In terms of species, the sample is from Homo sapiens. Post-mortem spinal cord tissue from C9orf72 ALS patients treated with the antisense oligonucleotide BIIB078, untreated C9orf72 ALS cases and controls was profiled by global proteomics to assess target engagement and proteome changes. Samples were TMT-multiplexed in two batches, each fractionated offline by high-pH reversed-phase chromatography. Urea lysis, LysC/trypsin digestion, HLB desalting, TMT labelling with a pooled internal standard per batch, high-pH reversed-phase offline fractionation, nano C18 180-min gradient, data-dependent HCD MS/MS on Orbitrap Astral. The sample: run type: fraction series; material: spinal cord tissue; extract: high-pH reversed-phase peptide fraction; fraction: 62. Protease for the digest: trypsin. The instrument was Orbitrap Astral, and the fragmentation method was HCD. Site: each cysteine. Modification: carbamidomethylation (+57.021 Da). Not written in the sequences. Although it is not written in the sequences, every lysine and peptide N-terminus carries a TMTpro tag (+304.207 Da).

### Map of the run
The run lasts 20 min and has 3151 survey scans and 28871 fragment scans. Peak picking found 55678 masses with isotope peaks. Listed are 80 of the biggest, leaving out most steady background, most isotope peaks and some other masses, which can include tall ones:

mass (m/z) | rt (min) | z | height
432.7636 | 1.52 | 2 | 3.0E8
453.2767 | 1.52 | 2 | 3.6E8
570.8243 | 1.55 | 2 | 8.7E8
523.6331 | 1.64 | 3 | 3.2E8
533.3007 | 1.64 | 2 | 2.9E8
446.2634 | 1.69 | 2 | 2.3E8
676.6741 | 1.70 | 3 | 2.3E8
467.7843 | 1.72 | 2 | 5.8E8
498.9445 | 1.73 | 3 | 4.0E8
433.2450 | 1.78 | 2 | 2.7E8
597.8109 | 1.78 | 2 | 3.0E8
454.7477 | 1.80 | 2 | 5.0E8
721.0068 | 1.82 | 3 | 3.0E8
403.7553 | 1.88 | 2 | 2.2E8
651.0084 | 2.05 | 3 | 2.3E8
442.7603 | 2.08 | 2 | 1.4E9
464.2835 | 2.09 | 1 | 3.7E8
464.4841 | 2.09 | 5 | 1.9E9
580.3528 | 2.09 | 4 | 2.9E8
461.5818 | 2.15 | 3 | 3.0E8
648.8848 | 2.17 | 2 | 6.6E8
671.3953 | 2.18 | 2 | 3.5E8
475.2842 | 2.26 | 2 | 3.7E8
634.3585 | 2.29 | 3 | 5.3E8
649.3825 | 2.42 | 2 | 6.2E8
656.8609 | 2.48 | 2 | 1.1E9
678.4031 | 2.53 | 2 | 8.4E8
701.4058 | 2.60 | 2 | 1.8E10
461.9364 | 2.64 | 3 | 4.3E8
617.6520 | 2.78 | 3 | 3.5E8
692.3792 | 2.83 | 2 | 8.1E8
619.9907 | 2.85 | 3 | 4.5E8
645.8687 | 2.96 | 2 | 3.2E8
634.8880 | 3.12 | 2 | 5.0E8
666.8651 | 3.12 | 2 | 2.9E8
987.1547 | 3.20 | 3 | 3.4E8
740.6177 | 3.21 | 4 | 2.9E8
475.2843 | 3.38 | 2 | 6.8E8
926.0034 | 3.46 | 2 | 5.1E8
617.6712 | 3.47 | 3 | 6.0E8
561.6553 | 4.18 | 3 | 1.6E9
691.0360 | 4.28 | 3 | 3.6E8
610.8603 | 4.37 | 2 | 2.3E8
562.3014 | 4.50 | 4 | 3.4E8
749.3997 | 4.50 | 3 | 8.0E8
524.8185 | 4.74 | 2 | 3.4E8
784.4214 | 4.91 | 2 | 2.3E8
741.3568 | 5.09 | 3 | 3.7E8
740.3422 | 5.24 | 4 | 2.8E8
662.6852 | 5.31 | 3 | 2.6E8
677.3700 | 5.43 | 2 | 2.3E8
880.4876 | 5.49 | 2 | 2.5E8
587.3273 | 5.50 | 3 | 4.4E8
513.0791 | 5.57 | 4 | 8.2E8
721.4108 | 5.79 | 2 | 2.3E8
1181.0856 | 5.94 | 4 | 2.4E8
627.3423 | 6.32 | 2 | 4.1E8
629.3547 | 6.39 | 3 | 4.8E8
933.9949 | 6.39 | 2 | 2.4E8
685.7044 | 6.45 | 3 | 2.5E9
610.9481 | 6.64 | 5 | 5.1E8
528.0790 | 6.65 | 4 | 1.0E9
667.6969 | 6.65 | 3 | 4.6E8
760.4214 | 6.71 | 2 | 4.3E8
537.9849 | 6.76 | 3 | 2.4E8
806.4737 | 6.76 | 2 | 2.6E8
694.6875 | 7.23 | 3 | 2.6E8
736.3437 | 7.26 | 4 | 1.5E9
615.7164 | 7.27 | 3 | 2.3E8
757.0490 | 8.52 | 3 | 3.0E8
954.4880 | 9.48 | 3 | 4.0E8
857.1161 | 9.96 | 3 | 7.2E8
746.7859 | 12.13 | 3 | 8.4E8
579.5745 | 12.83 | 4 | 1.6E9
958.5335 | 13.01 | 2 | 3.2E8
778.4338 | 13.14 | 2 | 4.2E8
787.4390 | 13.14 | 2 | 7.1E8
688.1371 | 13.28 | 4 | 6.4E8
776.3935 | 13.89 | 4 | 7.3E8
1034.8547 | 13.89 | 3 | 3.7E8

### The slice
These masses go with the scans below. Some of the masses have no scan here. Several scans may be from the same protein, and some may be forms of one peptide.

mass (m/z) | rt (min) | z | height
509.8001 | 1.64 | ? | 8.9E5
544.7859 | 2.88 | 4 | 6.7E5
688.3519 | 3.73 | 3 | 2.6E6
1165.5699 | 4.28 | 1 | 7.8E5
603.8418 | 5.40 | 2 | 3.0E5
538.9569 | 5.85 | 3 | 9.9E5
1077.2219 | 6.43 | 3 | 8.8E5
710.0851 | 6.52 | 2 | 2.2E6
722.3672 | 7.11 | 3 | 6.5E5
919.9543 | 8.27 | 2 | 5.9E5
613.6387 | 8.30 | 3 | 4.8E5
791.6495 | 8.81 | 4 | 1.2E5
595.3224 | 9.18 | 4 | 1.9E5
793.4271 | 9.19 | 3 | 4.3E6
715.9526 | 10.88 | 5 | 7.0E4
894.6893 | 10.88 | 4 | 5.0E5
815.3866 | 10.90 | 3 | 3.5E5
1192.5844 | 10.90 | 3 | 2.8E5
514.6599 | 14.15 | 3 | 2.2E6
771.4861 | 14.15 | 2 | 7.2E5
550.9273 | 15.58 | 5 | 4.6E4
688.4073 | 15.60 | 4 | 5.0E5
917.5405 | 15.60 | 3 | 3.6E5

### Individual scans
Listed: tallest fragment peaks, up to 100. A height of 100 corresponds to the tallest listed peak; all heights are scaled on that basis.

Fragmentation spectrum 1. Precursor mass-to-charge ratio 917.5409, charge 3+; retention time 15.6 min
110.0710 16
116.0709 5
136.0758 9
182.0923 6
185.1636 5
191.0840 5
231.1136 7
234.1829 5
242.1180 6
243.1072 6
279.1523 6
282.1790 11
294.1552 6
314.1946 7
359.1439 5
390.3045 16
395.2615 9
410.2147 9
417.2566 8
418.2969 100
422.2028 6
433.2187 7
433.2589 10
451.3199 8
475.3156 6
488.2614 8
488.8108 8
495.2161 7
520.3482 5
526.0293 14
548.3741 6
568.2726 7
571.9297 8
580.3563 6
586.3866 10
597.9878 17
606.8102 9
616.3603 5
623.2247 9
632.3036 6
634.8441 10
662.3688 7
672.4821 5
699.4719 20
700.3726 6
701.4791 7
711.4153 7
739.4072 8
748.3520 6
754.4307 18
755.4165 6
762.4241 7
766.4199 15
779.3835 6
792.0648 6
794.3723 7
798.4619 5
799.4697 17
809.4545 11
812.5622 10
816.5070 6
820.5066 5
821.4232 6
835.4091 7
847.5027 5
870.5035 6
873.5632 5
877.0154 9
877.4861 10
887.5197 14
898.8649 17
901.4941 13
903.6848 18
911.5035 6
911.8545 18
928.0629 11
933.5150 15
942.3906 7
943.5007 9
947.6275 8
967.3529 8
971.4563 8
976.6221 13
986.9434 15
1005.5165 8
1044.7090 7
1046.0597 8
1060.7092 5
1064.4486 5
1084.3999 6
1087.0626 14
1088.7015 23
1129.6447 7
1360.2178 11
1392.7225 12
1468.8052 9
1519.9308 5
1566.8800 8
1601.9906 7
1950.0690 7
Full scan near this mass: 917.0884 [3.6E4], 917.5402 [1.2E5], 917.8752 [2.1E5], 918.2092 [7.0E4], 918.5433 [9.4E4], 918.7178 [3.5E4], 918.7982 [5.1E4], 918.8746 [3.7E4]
Fragment ions:
451.3199,y(1)
580.3563,y(2)
798.4619,y(4)
1129.6447,y(7)
1468.8052,y(10)
418.2969,b(1)
586.3866,b(3)
699.4719,b(4)
812.5622,b(5)
1088.7015,b(7)
390.3045,a(1)
1060.7092,a(7)
911.8545,precursor-NH3+++
282.1790,int(PAL)
395.2615,int(PALL)
433.2187,int(PPTH)
110.0710,imm(H)
136.0758,imm(Y)
Peptide: IPALLYIPPTHTFLAFAEK (confidence 0.99)
Protein: Sialidase-3 (NEU3, Q9UQ49)

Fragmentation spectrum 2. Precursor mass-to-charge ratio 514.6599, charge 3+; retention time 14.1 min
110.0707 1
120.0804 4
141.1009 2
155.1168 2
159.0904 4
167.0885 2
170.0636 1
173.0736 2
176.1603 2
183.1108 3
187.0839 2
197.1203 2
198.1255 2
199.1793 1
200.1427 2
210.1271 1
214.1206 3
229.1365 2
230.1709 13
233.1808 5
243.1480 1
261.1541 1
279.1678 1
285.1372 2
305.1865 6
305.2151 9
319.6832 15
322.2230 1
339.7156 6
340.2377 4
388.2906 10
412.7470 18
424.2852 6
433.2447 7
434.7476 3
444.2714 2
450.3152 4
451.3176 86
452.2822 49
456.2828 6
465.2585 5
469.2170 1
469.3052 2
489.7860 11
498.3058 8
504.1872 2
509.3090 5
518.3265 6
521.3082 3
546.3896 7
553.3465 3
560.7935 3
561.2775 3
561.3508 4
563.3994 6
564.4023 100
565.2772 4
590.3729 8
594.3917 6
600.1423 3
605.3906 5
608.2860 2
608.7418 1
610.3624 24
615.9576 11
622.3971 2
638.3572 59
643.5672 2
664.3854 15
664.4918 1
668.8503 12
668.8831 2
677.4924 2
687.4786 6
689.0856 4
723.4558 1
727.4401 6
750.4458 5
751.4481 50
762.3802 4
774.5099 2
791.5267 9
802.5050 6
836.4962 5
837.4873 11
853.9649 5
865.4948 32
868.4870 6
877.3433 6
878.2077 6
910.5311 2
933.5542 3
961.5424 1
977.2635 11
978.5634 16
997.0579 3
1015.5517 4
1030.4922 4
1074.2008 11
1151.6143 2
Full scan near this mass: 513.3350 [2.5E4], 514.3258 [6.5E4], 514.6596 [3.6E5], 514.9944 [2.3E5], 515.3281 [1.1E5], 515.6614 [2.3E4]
Fragment ions:
451.3176,y(1)
564.4023,y(2)
677.4924,y(3)
791.5267,y(4)
452.2822,b(1)
638.3572,b(2)
751.4481,b(3)
865.4948,b(4)
978.5634,b(5)
546.3896,y(2)-H2O
774.5099,y(4)-NH3
961.5424,b(5)-NH3
424.2852,a(1)
610.3624,a(2)
723.4558,a(3)
837.4873,a(4)
120.0804,imm(F)
159.0904,imm(W)
305.2151,whole tag
Peptide: FWINIIK (confidence 0.99)
Protein: Plexin-B1 (PLXNB1, O43157)

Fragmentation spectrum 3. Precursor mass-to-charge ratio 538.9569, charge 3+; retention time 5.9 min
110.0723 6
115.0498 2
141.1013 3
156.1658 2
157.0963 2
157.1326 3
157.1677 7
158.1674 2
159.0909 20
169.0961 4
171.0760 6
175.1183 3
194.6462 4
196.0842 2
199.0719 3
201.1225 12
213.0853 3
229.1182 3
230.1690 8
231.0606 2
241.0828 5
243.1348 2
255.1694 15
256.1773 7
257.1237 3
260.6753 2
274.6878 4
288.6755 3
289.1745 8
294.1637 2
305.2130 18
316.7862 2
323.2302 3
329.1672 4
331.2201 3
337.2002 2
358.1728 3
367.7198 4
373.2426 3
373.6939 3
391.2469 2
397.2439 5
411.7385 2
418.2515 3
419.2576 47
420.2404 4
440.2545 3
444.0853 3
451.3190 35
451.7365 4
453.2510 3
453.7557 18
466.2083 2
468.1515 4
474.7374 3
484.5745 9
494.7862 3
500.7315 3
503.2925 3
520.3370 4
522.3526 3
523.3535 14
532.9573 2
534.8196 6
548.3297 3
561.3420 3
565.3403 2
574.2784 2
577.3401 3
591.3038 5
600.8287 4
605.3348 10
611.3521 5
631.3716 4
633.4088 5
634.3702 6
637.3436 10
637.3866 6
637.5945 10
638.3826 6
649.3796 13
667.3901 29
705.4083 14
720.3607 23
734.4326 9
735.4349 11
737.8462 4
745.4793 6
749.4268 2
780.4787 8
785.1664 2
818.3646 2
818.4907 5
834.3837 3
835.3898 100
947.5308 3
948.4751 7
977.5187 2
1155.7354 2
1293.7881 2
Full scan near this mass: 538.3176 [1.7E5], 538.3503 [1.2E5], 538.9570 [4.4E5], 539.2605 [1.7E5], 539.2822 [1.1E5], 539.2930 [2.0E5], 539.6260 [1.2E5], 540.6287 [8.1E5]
Fragment ions:
451.3190,y(1)
667.3901,y(3)
780.4787,y(4)
419.2576,b(1)
605.3348,b(2)
720.3607,b(3)
835.3898,b(4)
948.4751,b(5)
520.3370,y(2)-H2O
260.6753,y(2)-H2O++
649.3796,y(3)-H2O
818.3646,b(4)-NH3
577.3401,a(2)
532.9573,precursor-H2O+++
201.1225,int(DI-CO)
229.1182,int(DI)
231.0606,int(DD)
243.1348,int(IE)
159.0909,imm(W)
305.2130,whole tag
Peptide: NWDDIESK (confidence 0.99)
Protein: Centrosomal protein of 170 kDa (CEP170, Q5SW79) (or a close relative)

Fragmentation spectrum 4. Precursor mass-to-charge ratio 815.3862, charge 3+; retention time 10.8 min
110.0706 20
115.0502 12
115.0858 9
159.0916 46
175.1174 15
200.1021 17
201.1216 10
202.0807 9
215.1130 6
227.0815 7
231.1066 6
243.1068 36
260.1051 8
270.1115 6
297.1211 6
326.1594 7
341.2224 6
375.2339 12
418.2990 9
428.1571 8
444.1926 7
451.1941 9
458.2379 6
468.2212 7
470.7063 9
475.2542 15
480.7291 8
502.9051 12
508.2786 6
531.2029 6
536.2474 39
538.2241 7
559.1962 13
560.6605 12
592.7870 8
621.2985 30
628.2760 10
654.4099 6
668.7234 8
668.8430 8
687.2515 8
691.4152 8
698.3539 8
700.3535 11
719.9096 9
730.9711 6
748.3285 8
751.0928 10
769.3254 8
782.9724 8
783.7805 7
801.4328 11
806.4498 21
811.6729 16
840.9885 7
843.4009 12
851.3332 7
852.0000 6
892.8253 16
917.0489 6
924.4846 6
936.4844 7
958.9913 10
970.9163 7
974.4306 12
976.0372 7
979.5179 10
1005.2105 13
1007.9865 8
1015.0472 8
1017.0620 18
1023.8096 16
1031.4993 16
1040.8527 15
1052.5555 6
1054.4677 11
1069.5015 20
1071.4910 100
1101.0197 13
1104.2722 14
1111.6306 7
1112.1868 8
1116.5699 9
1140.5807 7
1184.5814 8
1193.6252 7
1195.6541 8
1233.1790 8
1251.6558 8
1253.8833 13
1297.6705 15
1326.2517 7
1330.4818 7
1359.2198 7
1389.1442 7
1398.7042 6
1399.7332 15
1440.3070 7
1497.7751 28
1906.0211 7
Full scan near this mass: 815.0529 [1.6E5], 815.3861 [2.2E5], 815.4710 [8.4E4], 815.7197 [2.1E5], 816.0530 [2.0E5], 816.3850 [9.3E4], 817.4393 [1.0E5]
Fragment ions: none
Peptide: not identified

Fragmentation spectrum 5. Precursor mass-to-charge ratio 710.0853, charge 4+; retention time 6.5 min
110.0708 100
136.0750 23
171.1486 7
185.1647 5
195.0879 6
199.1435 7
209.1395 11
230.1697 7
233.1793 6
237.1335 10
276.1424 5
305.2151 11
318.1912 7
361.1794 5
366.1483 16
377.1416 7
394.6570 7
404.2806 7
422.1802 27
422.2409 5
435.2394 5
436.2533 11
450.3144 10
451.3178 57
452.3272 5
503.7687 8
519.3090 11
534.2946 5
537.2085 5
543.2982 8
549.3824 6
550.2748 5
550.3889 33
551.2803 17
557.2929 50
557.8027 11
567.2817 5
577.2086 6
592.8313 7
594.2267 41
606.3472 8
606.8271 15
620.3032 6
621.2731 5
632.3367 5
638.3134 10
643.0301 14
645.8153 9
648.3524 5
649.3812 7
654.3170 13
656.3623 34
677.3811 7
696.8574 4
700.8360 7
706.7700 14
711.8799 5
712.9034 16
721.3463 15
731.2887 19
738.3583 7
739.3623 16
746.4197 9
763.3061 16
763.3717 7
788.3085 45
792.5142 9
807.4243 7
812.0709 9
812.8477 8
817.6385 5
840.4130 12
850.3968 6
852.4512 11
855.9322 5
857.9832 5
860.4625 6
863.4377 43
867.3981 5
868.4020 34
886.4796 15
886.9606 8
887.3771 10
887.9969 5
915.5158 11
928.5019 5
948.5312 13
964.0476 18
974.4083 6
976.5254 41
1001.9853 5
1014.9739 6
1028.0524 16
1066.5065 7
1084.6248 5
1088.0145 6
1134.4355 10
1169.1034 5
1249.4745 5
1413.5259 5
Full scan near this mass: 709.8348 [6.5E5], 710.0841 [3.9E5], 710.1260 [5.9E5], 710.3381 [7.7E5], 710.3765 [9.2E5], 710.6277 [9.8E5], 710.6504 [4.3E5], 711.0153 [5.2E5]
Fragment ions:
422.1802,y(3)
537.2085,y(4)
594.2267,y(5)
731.2887,y(6)
366.1483,y(6)++
788.3085,y(7)
394.6570,y(7)++
887.3771,y(8)
974.4083,y(9)
1134.4355,y(10)
1249.4745,y(11)
706.7700,y(12)++
763.3061,y(13)++
812.8477,y(14)++
404.2806,b(1)
519.3090,b(2)
606.3472,b(3)
677.3811,b(4)
863.4377,b(6)
976.5254,b(7)
557.2929,b(8)++
606.8271,b(9)++
656.3623,b(10)++
712.9034,b(11)++
577.2086,y(5)-NH3
649.3812,a(4)
948.5312,a(7)
171.1486,int(VV-CO)
195.0879,int(GH)
199.1435,int(VV)
209.1395,int(HV-CO)
237.1335,int(HV)
110.0708,imm(H)
136.0750,imm(Y)
305.2151,whole tag
Peptide: VDSAEGLHVVLYDCSVGHGDCSR with an M+1 precursor (confidence 0.99)
Protein: Plexin-B1 (PLXNB1, O43157)

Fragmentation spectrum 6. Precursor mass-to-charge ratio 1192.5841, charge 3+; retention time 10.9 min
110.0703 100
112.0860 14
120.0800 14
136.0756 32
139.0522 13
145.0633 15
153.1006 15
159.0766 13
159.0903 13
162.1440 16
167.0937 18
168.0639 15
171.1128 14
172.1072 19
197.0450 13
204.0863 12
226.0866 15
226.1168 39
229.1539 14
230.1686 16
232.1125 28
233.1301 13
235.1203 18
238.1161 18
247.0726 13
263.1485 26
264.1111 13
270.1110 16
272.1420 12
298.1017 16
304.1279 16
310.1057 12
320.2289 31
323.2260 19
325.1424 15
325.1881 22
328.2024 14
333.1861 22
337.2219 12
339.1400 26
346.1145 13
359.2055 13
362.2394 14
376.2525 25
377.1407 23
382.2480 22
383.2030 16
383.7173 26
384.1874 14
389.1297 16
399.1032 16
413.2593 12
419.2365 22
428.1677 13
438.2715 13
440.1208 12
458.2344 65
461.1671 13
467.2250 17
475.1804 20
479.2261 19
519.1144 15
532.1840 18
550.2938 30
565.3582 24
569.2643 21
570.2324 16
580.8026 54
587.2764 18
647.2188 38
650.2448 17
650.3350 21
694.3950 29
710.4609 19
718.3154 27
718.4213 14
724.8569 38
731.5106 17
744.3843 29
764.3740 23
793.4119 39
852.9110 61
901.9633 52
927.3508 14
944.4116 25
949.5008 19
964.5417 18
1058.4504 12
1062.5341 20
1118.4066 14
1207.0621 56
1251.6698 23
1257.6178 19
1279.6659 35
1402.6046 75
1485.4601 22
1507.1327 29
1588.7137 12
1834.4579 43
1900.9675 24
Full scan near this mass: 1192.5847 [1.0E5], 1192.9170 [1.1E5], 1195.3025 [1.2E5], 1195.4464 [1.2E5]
Fragment ions:
458.2344,y(4)
587.2764,y(5)
718.3154,y(6)
944.4116,y(8)
1058.4504,y(9)
1402.6046,y(12)
1588.7137,y(14)
362.2394,b(1)
694.3950,b(5)
1279.6659,b(11)
383.2030,y(3)-H2O
384.1874,y(3)-NH3
569.2643,y(5)-H2O
1251.6698,a(11)
112.0860,imm(R-NH3)
120.0800,imm(F)
Peptide: GFGGAGELGQTPQVQAALSVSQENPEMEGPER with an M+1 precursor (confidence 0.90)
Protein: Golgi membrane protein 1 (GOLM1, Q8NBJ4)

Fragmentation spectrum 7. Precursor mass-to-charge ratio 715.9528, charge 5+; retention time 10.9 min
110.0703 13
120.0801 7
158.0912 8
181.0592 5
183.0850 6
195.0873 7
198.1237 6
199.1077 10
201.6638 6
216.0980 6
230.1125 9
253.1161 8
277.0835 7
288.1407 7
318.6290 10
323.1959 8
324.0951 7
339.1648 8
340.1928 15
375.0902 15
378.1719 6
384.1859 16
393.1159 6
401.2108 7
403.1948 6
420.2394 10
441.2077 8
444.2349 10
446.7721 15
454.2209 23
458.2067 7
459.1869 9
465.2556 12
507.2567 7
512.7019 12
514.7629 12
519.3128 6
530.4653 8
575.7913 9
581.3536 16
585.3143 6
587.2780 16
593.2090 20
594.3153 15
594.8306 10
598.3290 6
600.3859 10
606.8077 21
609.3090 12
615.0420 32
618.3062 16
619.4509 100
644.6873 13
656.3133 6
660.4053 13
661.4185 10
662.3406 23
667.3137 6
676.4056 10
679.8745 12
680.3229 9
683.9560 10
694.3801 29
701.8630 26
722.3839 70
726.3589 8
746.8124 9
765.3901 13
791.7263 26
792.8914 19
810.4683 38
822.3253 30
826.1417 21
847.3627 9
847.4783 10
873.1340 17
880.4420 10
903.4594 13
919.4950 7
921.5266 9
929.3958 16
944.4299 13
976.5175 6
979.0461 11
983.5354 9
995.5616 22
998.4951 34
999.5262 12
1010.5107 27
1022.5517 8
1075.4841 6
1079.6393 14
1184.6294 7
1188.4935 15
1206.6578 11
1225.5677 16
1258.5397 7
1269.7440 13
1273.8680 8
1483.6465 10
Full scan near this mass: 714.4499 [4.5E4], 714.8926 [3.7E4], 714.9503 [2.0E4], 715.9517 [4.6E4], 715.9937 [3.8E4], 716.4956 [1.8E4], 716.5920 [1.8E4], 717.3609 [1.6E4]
Fragment ions:
401.2108,y(3)
587.2780,y(5)
847.3627,y(7)
944.4299,y(8)
694.3801,b(5)
880.4420,b(7)
158.0912,y(1)-NH3
384.1859,y(3)-NH3
441.2077,y(4)-NH3
1483.6465,y(13)-H2O
120.0801,imm(F)
Peptide: GFGGAGELGQTPQVQAALSVSQENPEMEGPER with an M+1 precursor (confidence 0.60)
Protein: Golgi membrane protein 1 (GOLM1, Q8NBJ4), if the peptide is right

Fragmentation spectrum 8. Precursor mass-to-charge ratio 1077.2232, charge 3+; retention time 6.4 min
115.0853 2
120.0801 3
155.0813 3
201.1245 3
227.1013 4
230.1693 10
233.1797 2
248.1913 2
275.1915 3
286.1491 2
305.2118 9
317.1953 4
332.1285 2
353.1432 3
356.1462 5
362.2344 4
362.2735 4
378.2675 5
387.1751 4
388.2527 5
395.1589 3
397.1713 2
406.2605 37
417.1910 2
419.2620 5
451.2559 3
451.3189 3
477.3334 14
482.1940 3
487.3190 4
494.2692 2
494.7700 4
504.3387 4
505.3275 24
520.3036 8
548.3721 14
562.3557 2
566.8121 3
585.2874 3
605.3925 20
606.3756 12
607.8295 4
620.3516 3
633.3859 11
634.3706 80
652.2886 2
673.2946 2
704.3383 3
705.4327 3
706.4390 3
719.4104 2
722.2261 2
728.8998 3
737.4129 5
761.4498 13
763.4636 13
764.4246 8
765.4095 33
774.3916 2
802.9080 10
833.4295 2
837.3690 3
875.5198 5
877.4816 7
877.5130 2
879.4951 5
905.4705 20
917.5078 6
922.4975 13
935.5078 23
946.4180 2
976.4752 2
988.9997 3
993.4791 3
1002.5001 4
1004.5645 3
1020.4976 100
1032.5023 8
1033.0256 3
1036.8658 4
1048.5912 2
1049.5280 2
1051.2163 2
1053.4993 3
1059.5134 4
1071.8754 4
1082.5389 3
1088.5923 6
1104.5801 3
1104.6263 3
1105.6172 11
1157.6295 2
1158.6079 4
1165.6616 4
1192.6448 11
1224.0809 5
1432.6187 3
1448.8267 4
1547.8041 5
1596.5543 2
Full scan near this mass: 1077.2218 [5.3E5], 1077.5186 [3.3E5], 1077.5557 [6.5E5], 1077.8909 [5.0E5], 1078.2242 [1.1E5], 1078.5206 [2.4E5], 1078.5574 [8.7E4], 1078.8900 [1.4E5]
Fragment ions:
451.3189,y(1)
548.3721,y(2)
605.3925,y(3)
706.4390,y(4)
763.4636,y(5)
935.5078,y(7)
1048.5912,y(8)
1547.8041,y(13)
774.3916,y(13)++
802.9080,y(14)++
362.2344,b(1)
419.2620,b(2)
520.3036,b(3)
633.3859,b(4)
761.4498,b(5)
1004.5645,b(7)
1105.6172,b(8)
1192.6448,b(9)
917.5078,y(7)-H2O
1088.5923,b(8)-NH3
1082.5389,b(18)-NH3++
356.1462,int(PEE)
120.0801,imm(F)
305.2118,whole tag
Peptide: GGTLQRSTSFRQ(+0.98)GPEESGLGDGTGPK with an M+1 precursor (confidence 0.60); else GGTLQRSTSFRQGPEESGLGDGTGPK with an M+2 precursor (confidence 0.20); else GGTLQ(+0.98)RSTSFRQGPEESGLGDGTGPK with an M+1 precursor (confidence 0.05)
Protein: Unconventional myosin-XVIIIa (MYO18A, Q92614)

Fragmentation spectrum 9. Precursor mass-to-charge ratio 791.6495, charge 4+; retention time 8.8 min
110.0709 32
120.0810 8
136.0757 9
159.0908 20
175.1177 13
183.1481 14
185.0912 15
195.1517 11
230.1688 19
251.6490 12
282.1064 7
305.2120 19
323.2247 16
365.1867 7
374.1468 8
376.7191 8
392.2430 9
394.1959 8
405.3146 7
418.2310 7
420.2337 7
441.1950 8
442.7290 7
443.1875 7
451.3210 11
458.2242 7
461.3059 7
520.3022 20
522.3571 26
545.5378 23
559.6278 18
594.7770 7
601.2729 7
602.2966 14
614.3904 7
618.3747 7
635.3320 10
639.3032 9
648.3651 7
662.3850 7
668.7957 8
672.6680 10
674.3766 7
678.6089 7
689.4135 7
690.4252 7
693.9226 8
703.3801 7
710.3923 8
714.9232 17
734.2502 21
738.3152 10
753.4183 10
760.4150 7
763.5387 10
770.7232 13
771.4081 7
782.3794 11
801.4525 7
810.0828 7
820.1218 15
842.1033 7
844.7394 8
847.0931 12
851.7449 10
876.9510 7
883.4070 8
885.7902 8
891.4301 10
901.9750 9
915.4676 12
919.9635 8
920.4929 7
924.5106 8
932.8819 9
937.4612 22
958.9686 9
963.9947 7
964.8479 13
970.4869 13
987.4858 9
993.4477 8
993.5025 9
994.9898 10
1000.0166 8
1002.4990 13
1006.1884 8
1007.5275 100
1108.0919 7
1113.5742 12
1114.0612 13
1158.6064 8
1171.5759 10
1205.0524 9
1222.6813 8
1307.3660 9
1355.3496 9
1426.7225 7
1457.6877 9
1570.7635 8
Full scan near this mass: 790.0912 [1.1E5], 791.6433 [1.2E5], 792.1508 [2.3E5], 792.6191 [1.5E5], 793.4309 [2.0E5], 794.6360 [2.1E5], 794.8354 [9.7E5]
Fragment ions:
175.1177,y(1)
614.3904,y(6)
714.9232,y(13)++
901.9750,y(16)++
1007.5275,y(18)++
1113.5742,y(20)++
810.0828,y(22)+++
392.2430,b(1)
520.3022,b(2)
648.3651,b(3)
937.4612,b(6)
374.1468,int(NCV)
136.0757,imm(Y)
305.2120,whole tag
Peptide: SQQSSDPDPNCVDRPVEGYLAVAVVR with an M+1 precursor (confidence 0.90)
Protein: Lactotransferrin (LTF, P02788)

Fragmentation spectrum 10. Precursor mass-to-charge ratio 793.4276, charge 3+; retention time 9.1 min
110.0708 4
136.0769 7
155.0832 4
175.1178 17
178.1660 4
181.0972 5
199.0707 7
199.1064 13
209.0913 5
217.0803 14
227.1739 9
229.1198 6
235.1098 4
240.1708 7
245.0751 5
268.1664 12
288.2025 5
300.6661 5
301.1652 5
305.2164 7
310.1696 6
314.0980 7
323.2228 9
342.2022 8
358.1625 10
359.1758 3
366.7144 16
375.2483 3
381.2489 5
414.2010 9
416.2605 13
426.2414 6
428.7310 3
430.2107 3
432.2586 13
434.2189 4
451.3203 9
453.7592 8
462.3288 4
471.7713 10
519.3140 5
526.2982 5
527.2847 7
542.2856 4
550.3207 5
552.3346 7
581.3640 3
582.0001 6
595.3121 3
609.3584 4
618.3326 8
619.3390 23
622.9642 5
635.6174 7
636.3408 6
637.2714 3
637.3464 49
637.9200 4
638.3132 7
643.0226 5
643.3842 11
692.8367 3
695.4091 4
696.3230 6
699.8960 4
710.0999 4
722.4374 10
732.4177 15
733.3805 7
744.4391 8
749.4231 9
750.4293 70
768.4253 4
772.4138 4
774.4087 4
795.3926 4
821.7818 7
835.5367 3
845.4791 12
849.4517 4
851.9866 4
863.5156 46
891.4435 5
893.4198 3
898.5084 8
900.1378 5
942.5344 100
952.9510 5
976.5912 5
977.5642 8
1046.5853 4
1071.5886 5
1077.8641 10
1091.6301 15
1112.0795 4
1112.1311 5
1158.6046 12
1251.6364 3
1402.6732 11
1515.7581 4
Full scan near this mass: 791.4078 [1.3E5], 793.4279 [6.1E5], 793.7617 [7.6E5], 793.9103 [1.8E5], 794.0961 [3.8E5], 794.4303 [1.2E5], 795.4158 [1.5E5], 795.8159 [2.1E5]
Fragment ions:
175.1178,y(1)
288.2025,y(2)
416.2605,y(3)
643.3842,y(5)
744.4391,y(6)
845.4791,y(7)
942.5344,y(8)
471.7713,y(8)++
1071.5886,y(9)
1158.6046,y(10)
1402.6732,y(12)
1515.7581,y(13)
550.3207,b(3)
637.3464,b(4)
750.4293,b(5)
863.5156,b(6)
976.5912,b(7)
1091.6301,b(8)
527.2847,y(9)-H2O++
692.8367,y(12)-H2O++
619.3390,b(4)-H2O
732.4177,b(5)-H2O
722.4374,a(5)
181.0972,int(PT-H2O)
199.0707,int(ES-H2O)
199.1064,int(PT)
217.0803,int(ES)
227.1739,int(IL)
229.1198,int(ID)
245.0751,int(DE)
342.2022,int(LID)
358.1625,int(IDE)
305.2164,whole tag
Peptide: ASSSILIDESEPTTNIQIR (confidence 0.99)
Protein: NSFL1 cofactor p47 (NSFL1C, Q9UNZ2)

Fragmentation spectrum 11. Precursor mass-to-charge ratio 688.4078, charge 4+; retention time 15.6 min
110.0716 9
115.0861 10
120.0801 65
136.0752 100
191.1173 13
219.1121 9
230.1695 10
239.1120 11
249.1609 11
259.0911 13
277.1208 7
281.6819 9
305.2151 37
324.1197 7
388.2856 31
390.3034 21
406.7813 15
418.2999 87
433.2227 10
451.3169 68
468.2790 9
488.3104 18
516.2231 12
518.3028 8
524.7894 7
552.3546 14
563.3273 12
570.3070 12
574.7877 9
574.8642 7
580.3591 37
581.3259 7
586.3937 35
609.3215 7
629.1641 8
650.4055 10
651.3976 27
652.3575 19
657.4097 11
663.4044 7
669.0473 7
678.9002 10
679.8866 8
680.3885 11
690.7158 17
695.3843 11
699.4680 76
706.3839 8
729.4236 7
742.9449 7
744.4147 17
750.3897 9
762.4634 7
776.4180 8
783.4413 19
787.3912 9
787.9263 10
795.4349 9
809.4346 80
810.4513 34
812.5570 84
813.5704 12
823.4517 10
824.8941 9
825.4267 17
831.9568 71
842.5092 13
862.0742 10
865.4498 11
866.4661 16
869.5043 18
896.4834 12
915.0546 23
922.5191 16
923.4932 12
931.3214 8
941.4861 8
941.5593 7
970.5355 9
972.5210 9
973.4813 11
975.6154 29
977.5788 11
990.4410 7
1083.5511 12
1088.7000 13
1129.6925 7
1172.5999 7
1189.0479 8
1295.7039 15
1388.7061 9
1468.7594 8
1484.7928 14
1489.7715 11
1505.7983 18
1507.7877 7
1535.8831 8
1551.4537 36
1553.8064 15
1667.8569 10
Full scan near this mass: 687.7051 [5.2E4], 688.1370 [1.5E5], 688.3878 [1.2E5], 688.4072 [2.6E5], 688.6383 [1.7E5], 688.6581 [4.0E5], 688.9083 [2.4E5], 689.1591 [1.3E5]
Same neutral mass as scan 1, at another charge and at about the same time. Recurring here: scan 1's b(1), b(3), b(4), b(5), b(7), y(1) and y(2).
Fragment ions:
451.3169,y(1)
580.3591,y(2)
651.3976,y(3)
869.5043,y(5)
783.4413,y(11)++
831.9568,y(12)++
418.2999,b(1)
586.3937,b(3)
699.4680,b(4)
812.5570,b(5)
975.6154,b(6)
1088.7000,b(7)
941.5593,b(14)++
563.3273,y(2)-NH3
281.6819,y(2)-H2O++
823.4517,y(12)-NH3++
390.3034,a(1)
191.1173,int(AF-CO)
219.1121,int(AF)
239.1120,int(TH)
110.0716,imm(H)
120.0801,imm(F)
136.0752,imm(Y)
305.2151,whole tag
Peptide: IPALLYIPPTHTFLAFAEK (confidence 0.99)
Protein: Sialidase-3 (NEU3, Q9UQ49)

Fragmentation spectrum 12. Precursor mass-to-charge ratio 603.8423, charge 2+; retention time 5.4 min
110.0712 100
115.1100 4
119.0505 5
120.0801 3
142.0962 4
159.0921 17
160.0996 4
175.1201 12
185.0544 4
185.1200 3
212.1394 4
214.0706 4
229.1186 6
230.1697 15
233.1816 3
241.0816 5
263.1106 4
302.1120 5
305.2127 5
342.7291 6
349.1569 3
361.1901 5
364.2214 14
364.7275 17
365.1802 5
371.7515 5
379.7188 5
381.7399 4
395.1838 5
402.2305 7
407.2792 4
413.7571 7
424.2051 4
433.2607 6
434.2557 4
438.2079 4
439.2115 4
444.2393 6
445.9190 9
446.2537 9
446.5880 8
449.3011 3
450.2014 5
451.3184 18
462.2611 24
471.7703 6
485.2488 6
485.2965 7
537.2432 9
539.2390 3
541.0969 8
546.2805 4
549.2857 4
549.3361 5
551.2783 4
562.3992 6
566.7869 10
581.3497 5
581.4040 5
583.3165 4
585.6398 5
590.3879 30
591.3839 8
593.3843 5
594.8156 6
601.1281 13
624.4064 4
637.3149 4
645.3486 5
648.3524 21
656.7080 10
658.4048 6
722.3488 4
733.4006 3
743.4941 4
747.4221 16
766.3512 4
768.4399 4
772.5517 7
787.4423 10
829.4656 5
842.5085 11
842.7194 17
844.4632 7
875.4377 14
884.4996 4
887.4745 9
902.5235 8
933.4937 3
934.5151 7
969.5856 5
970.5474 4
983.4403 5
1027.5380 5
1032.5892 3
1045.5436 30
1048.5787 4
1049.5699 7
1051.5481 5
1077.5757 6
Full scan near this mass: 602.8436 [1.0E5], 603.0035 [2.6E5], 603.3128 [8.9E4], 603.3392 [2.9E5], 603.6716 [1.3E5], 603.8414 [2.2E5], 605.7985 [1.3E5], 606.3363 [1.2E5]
Fragment ions:
175.1201,y(1)
658.4048,y(5)
787.4423,y(6)
549.2857,b(2)
648.3524,b(3)
747.4221,b(4)
933.4937,b(5)
159.0921,imm(W)
305.2127,whole tag
Peptide: DEVVWVR (confidence 0.80)
Protein: Aspartate--tRNA ligase, cytoplasmic (DARS1, P14868), if the peptide is right

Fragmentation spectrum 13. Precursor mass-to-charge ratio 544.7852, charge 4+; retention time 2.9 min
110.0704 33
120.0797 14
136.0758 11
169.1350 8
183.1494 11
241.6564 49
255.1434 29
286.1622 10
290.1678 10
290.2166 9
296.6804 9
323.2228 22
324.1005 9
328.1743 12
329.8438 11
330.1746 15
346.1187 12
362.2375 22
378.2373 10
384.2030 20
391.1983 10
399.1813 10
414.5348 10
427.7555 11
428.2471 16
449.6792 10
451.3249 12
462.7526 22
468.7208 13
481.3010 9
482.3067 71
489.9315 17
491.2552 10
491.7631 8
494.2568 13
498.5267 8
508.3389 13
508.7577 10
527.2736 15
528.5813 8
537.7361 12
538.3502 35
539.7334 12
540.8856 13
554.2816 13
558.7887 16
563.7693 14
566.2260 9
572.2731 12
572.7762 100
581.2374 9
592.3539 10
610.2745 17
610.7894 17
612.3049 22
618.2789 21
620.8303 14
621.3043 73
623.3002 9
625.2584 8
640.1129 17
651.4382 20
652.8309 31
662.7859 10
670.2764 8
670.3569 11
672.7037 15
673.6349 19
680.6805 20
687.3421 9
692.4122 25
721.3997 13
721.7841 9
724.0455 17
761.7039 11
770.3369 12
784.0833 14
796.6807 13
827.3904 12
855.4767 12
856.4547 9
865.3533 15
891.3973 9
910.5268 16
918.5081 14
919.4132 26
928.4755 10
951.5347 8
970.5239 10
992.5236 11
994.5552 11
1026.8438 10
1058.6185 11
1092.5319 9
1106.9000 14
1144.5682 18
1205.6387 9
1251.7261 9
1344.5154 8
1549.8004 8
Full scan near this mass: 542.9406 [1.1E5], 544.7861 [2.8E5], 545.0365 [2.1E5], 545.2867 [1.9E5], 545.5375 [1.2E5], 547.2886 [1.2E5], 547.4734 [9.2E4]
Fragment ions:
482.3067,y(4)
241.6564,y(4)++
290.1678,b(2)++
692.4122,b(3)
855.4767,b(4)
572.7762,b(6)++
621.3043,b(7)++
414.5348,b(7)+++
255.1434,y(2)-NH3
721.3997,y(6)-H2O
918.5081,y(8)-NH3
563.7693,b(6)-H2O++
612.3049,b(7)-H2O++
566.2260,int(LYCE)
110.0704,imm(H)
136.0758,imm(Y)
Peptide: HHLYCEPPVEQPLPR (confidence 0.90)
Protein: Plexin-B1 (PLXNB1, O43157)

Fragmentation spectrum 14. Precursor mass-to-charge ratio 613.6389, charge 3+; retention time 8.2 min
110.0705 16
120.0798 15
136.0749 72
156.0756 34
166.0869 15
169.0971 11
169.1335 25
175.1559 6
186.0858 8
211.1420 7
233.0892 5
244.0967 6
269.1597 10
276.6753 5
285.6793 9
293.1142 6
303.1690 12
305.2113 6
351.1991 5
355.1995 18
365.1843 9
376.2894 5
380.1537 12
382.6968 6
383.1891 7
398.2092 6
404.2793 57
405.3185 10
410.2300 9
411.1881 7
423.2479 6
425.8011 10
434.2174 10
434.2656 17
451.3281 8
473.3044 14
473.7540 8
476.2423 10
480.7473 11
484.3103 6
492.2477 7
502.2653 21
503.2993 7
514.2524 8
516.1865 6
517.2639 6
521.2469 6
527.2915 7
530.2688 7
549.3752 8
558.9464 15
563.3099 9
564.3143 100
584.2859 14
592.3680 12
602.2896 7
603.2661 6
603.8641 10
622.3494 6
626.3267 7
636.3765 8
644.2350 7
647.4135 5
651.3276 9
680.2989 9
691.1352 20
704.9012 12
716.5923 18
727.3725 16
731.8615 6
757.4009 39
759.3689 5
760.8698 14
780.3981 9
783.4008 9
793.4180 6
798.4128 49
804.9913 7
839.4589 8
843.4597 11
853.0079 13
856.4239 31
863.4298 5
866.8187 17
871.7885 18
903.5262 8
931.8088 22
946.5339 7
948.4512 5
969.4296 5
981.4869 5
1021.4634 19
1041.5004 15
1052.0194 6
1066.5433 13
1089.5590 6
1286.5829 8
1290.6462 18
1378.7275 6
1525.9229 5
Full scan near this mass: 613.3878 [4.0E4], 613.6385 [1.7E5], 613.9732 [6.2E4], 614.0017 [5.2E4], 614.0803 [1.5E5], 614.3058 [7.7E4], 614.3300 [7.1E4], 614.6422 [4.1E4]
Fragment ions:
156.0756,y(1)
269.1597,y(2)
602.2896,y(5)
798.4128,y(7)
492.2477,y(9)++
404.2793,b(1)
564.3143,b(2)
727.3725,b(3)
856.4239,b(4)
1041.5004,b(6)
584.2859,y(5)-H2O
780.3981,y(7)-H2O
376.2894,a(1)
383.1891,int(PVGE)
110.0705,imm(H)
120.0798,imm(F)
136.0749,imm(Y)
305.2113,whole tag
Peptide: VCYEGQPVGEFIH (confidence 0.99)
Protein: Glycerol-3-phosphate dehydrogenase [NAD(+)], cytoplasmic (GPD1, P21695)

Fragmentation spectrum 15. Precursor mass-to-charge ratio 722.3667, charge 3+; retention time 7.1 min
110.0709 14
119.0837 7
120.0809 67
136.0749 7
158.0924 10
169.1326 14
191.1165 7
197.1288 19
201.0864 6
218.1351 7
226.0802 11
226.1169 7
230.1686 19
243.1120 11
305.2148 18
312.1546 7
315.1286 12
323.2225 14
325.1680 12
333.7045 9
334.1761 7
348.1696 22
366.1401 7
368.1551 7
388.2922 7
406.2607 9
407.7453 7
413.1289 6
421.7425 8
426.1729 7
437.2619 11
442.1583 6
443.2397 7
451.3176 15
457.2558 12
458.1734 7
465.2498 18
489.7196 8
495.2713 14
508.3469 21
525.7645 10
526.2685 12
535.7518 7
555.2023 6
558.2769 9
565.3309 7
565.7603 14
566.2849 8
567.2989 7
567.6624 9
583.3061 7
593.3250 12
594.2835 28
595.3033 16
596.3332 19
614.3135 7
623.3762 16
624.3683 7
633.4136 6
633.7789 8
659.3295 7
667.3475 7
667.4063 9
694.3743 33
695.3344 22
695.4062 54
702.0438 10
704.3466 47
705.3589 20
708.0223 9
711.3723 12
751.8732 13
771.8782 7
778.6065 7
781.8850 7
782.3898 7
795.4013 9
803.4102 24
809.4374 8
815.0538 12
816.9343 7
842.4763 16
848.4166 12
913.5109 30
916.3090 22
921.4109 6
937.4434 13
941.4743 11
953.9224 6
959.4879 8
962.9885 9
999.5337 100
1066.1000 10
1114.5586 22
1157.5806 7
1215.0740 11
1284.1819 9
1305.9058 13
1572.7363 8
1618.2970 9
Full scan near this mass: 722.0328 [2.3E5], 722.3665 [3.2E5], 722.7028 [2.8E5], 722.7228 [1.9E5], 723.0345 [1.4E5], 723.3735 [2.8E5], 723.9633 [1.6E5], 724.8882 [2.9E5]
Fragment ions:
451.3176,y(1)
508.3469,y(2)
623.3762,y(3)
809.4374,y(5)
596.3332,b(3)
695.4062,b(4)
842.4763,b(5)
913.5109,b(6)
120.0809,imm(F)
136.0749,imm(Y)
305.2148,whole tag
Peptide: YAGVFAENAEDADGK (confidence 0.99)
Protein: C1GALT1-specific chaperone 1 (C1GALT1C1, Q96EU7)

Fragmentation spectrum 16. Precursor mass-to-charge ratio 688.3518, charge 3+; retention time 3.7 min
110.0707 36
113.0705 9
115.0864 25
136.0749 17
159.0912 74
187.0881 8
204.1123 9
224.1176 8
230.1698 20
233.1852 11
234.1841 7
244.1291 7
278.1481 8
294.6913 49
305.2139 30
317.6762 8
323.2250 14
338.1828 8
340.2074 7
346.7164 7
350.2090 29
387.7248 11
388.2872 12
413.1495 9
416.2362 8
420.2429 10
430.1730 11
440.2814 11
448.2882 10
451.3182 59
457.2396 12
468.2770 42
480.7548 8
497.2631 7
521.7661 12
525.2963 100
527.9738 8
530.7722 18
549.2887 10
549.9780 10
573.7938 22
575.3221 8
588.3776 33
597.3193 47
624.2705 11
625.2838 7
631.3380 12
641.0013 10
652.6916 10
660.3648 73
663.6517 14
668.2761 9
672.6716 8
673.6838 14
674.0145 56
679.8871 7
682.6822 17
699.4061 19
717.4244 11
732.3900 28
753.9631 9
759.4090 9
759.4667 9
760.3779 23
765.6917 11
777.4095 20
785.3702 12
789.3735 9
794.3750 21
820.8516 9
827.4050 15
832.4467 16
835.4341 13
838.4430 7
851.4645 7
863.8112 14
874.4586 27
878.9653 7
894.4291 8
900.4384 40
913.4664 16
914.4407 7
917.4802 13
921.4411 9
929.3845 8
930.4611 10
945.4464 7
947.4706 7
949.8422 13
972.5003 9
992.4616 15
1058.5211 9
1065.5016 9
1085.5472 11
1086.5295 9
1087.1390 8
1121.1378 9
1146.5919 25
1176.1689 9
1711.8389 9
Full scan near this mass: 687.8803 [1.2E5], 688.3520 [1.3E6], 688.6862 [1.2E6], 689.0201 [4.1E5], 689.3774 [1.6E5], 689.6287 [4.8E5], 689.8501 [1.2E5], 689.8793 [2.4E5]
Fragment ions:
451.3182,y(1)
588.3776,y(2)
294.6913,y(2)++
717.4244,y(3)
832.4467,y(4)
468.2770,b(1)
597.3193,b(2)
760.3779,b(3)
699.4061,y(3)-H2O
350.2090,y(3)-H2O++
440.2814,a(1)
732.3900,a(3)
682.6822,precursor-NH3+++
110.0707,imm(H)
136.0749,imm(Y)
159.0912,imm(W)
305.2139,whole tag
Peptide: YEYRWQ(+0.98)DEHK (confidence 0.70); else YEYRWQDEHK with an M+1 precursor (confidence 0.15)
Protein: MOB kinase activator 3A (MOB3A, Q96BX8)

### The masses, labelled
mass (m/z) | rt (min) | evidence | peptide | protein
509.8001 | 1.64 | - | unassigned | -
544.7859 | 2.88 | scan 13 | HHLYCEPPVEQPLPR | PLXNB1
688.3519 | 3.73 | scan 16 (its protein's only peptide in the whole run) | YEYRWQ(+0.98)DEHK (uncertain) | MOB3A (rests on one peptide)
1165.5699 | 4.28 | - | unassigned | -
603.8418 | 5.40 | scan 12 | DEVVWVR (uncertain) | DARS1, if the peptide is right
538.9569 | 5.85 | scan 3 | NWDDIESK | CEP170 (or a close relative)
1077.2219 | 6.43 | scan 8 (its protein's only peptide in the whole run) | GGTLQRSTSFRQ(+0.98)GPEESGLGDGTGPK with an M+1 precursor (uncertain) | MYO18A (rests on one peptide)
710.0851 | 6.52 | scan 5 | VDSAEGLHVVLYDCSVGHGDCSR with an M+1 precursor | PLXNB1
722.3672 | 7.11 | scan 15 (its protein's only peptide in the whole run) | YAGVFAENAEDADGK | C1GALT1C1 (rests on one peptide)
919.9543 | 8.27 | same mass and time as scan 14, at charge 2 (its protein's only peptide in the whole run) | VCYEGQPVGEFIH | GPD1 (rests on one peptide)
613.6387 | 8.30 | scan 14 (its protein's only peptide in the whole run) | VCYEGQPVGEFIH | GPD1 (rests on one peptide)
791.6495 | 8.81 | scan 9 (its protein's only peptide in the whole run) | SQQSSDPDPNCVDRPVEGYLAVAVVR with an M+1 precursor | LTF (rests on one peptide)
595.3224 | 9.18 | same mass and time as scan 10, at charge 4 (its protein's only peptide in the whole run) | ASSSILIDESEPTTNIQIR | NSFL1C (rests on one peptide)
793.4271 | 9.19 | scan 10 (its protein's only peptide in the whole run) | ASSSILIDESEPTTNIQIR | NSFL1C (rests on one peptide)
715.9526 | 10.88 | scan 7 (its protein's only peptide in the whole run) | GFGGAGELGQTPQVQAALSVSQENPEMEGPER with an M+1 precursor (uncertain) | GOLM1, if the peptide is right (rests on one peptide)
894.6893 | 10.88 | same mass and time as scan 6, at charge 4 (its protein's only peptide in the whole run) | GFGGAGELGQTPQVQAALSVSQENPEMEGPER with an M+1 precursor | GOLM1 (rests on one peptide)
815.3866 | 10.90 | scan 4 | unassigned | -
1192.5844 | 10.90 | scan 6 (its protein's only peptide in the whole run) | GFGGAGELGQTPQVQAALSVSQENPEMEGPER with an M+1 precursor | GOLM1 (rests on one peptide)
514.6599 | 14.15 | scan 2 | FWINIIK | PLXNB1
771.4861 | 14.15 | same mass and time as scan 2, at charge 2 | FWINIIK | PLXNB1
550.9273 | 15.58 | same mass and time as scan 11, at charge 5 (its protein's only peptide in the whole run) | IPALLYIPPTHTFLAFAEK | NEU3 (rests on one peptide)
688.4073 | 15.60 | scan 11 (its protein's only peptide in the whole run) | IPALLYIPPTHTFLAFAEK | NEU3 (rests on one peptide)
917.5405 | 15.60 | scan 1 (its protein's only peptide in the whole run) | IPALLYIPPTHTFLAFAEK | NEU3 (rests on one peptide)

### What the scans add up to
- Scans 2, 5 and 13: 3 peptides of Plexin-B1 (PLXNB1, O43157). These scans cover residues 1009-1031, 1433-1447 and 1985-1991 of its 2135 residues.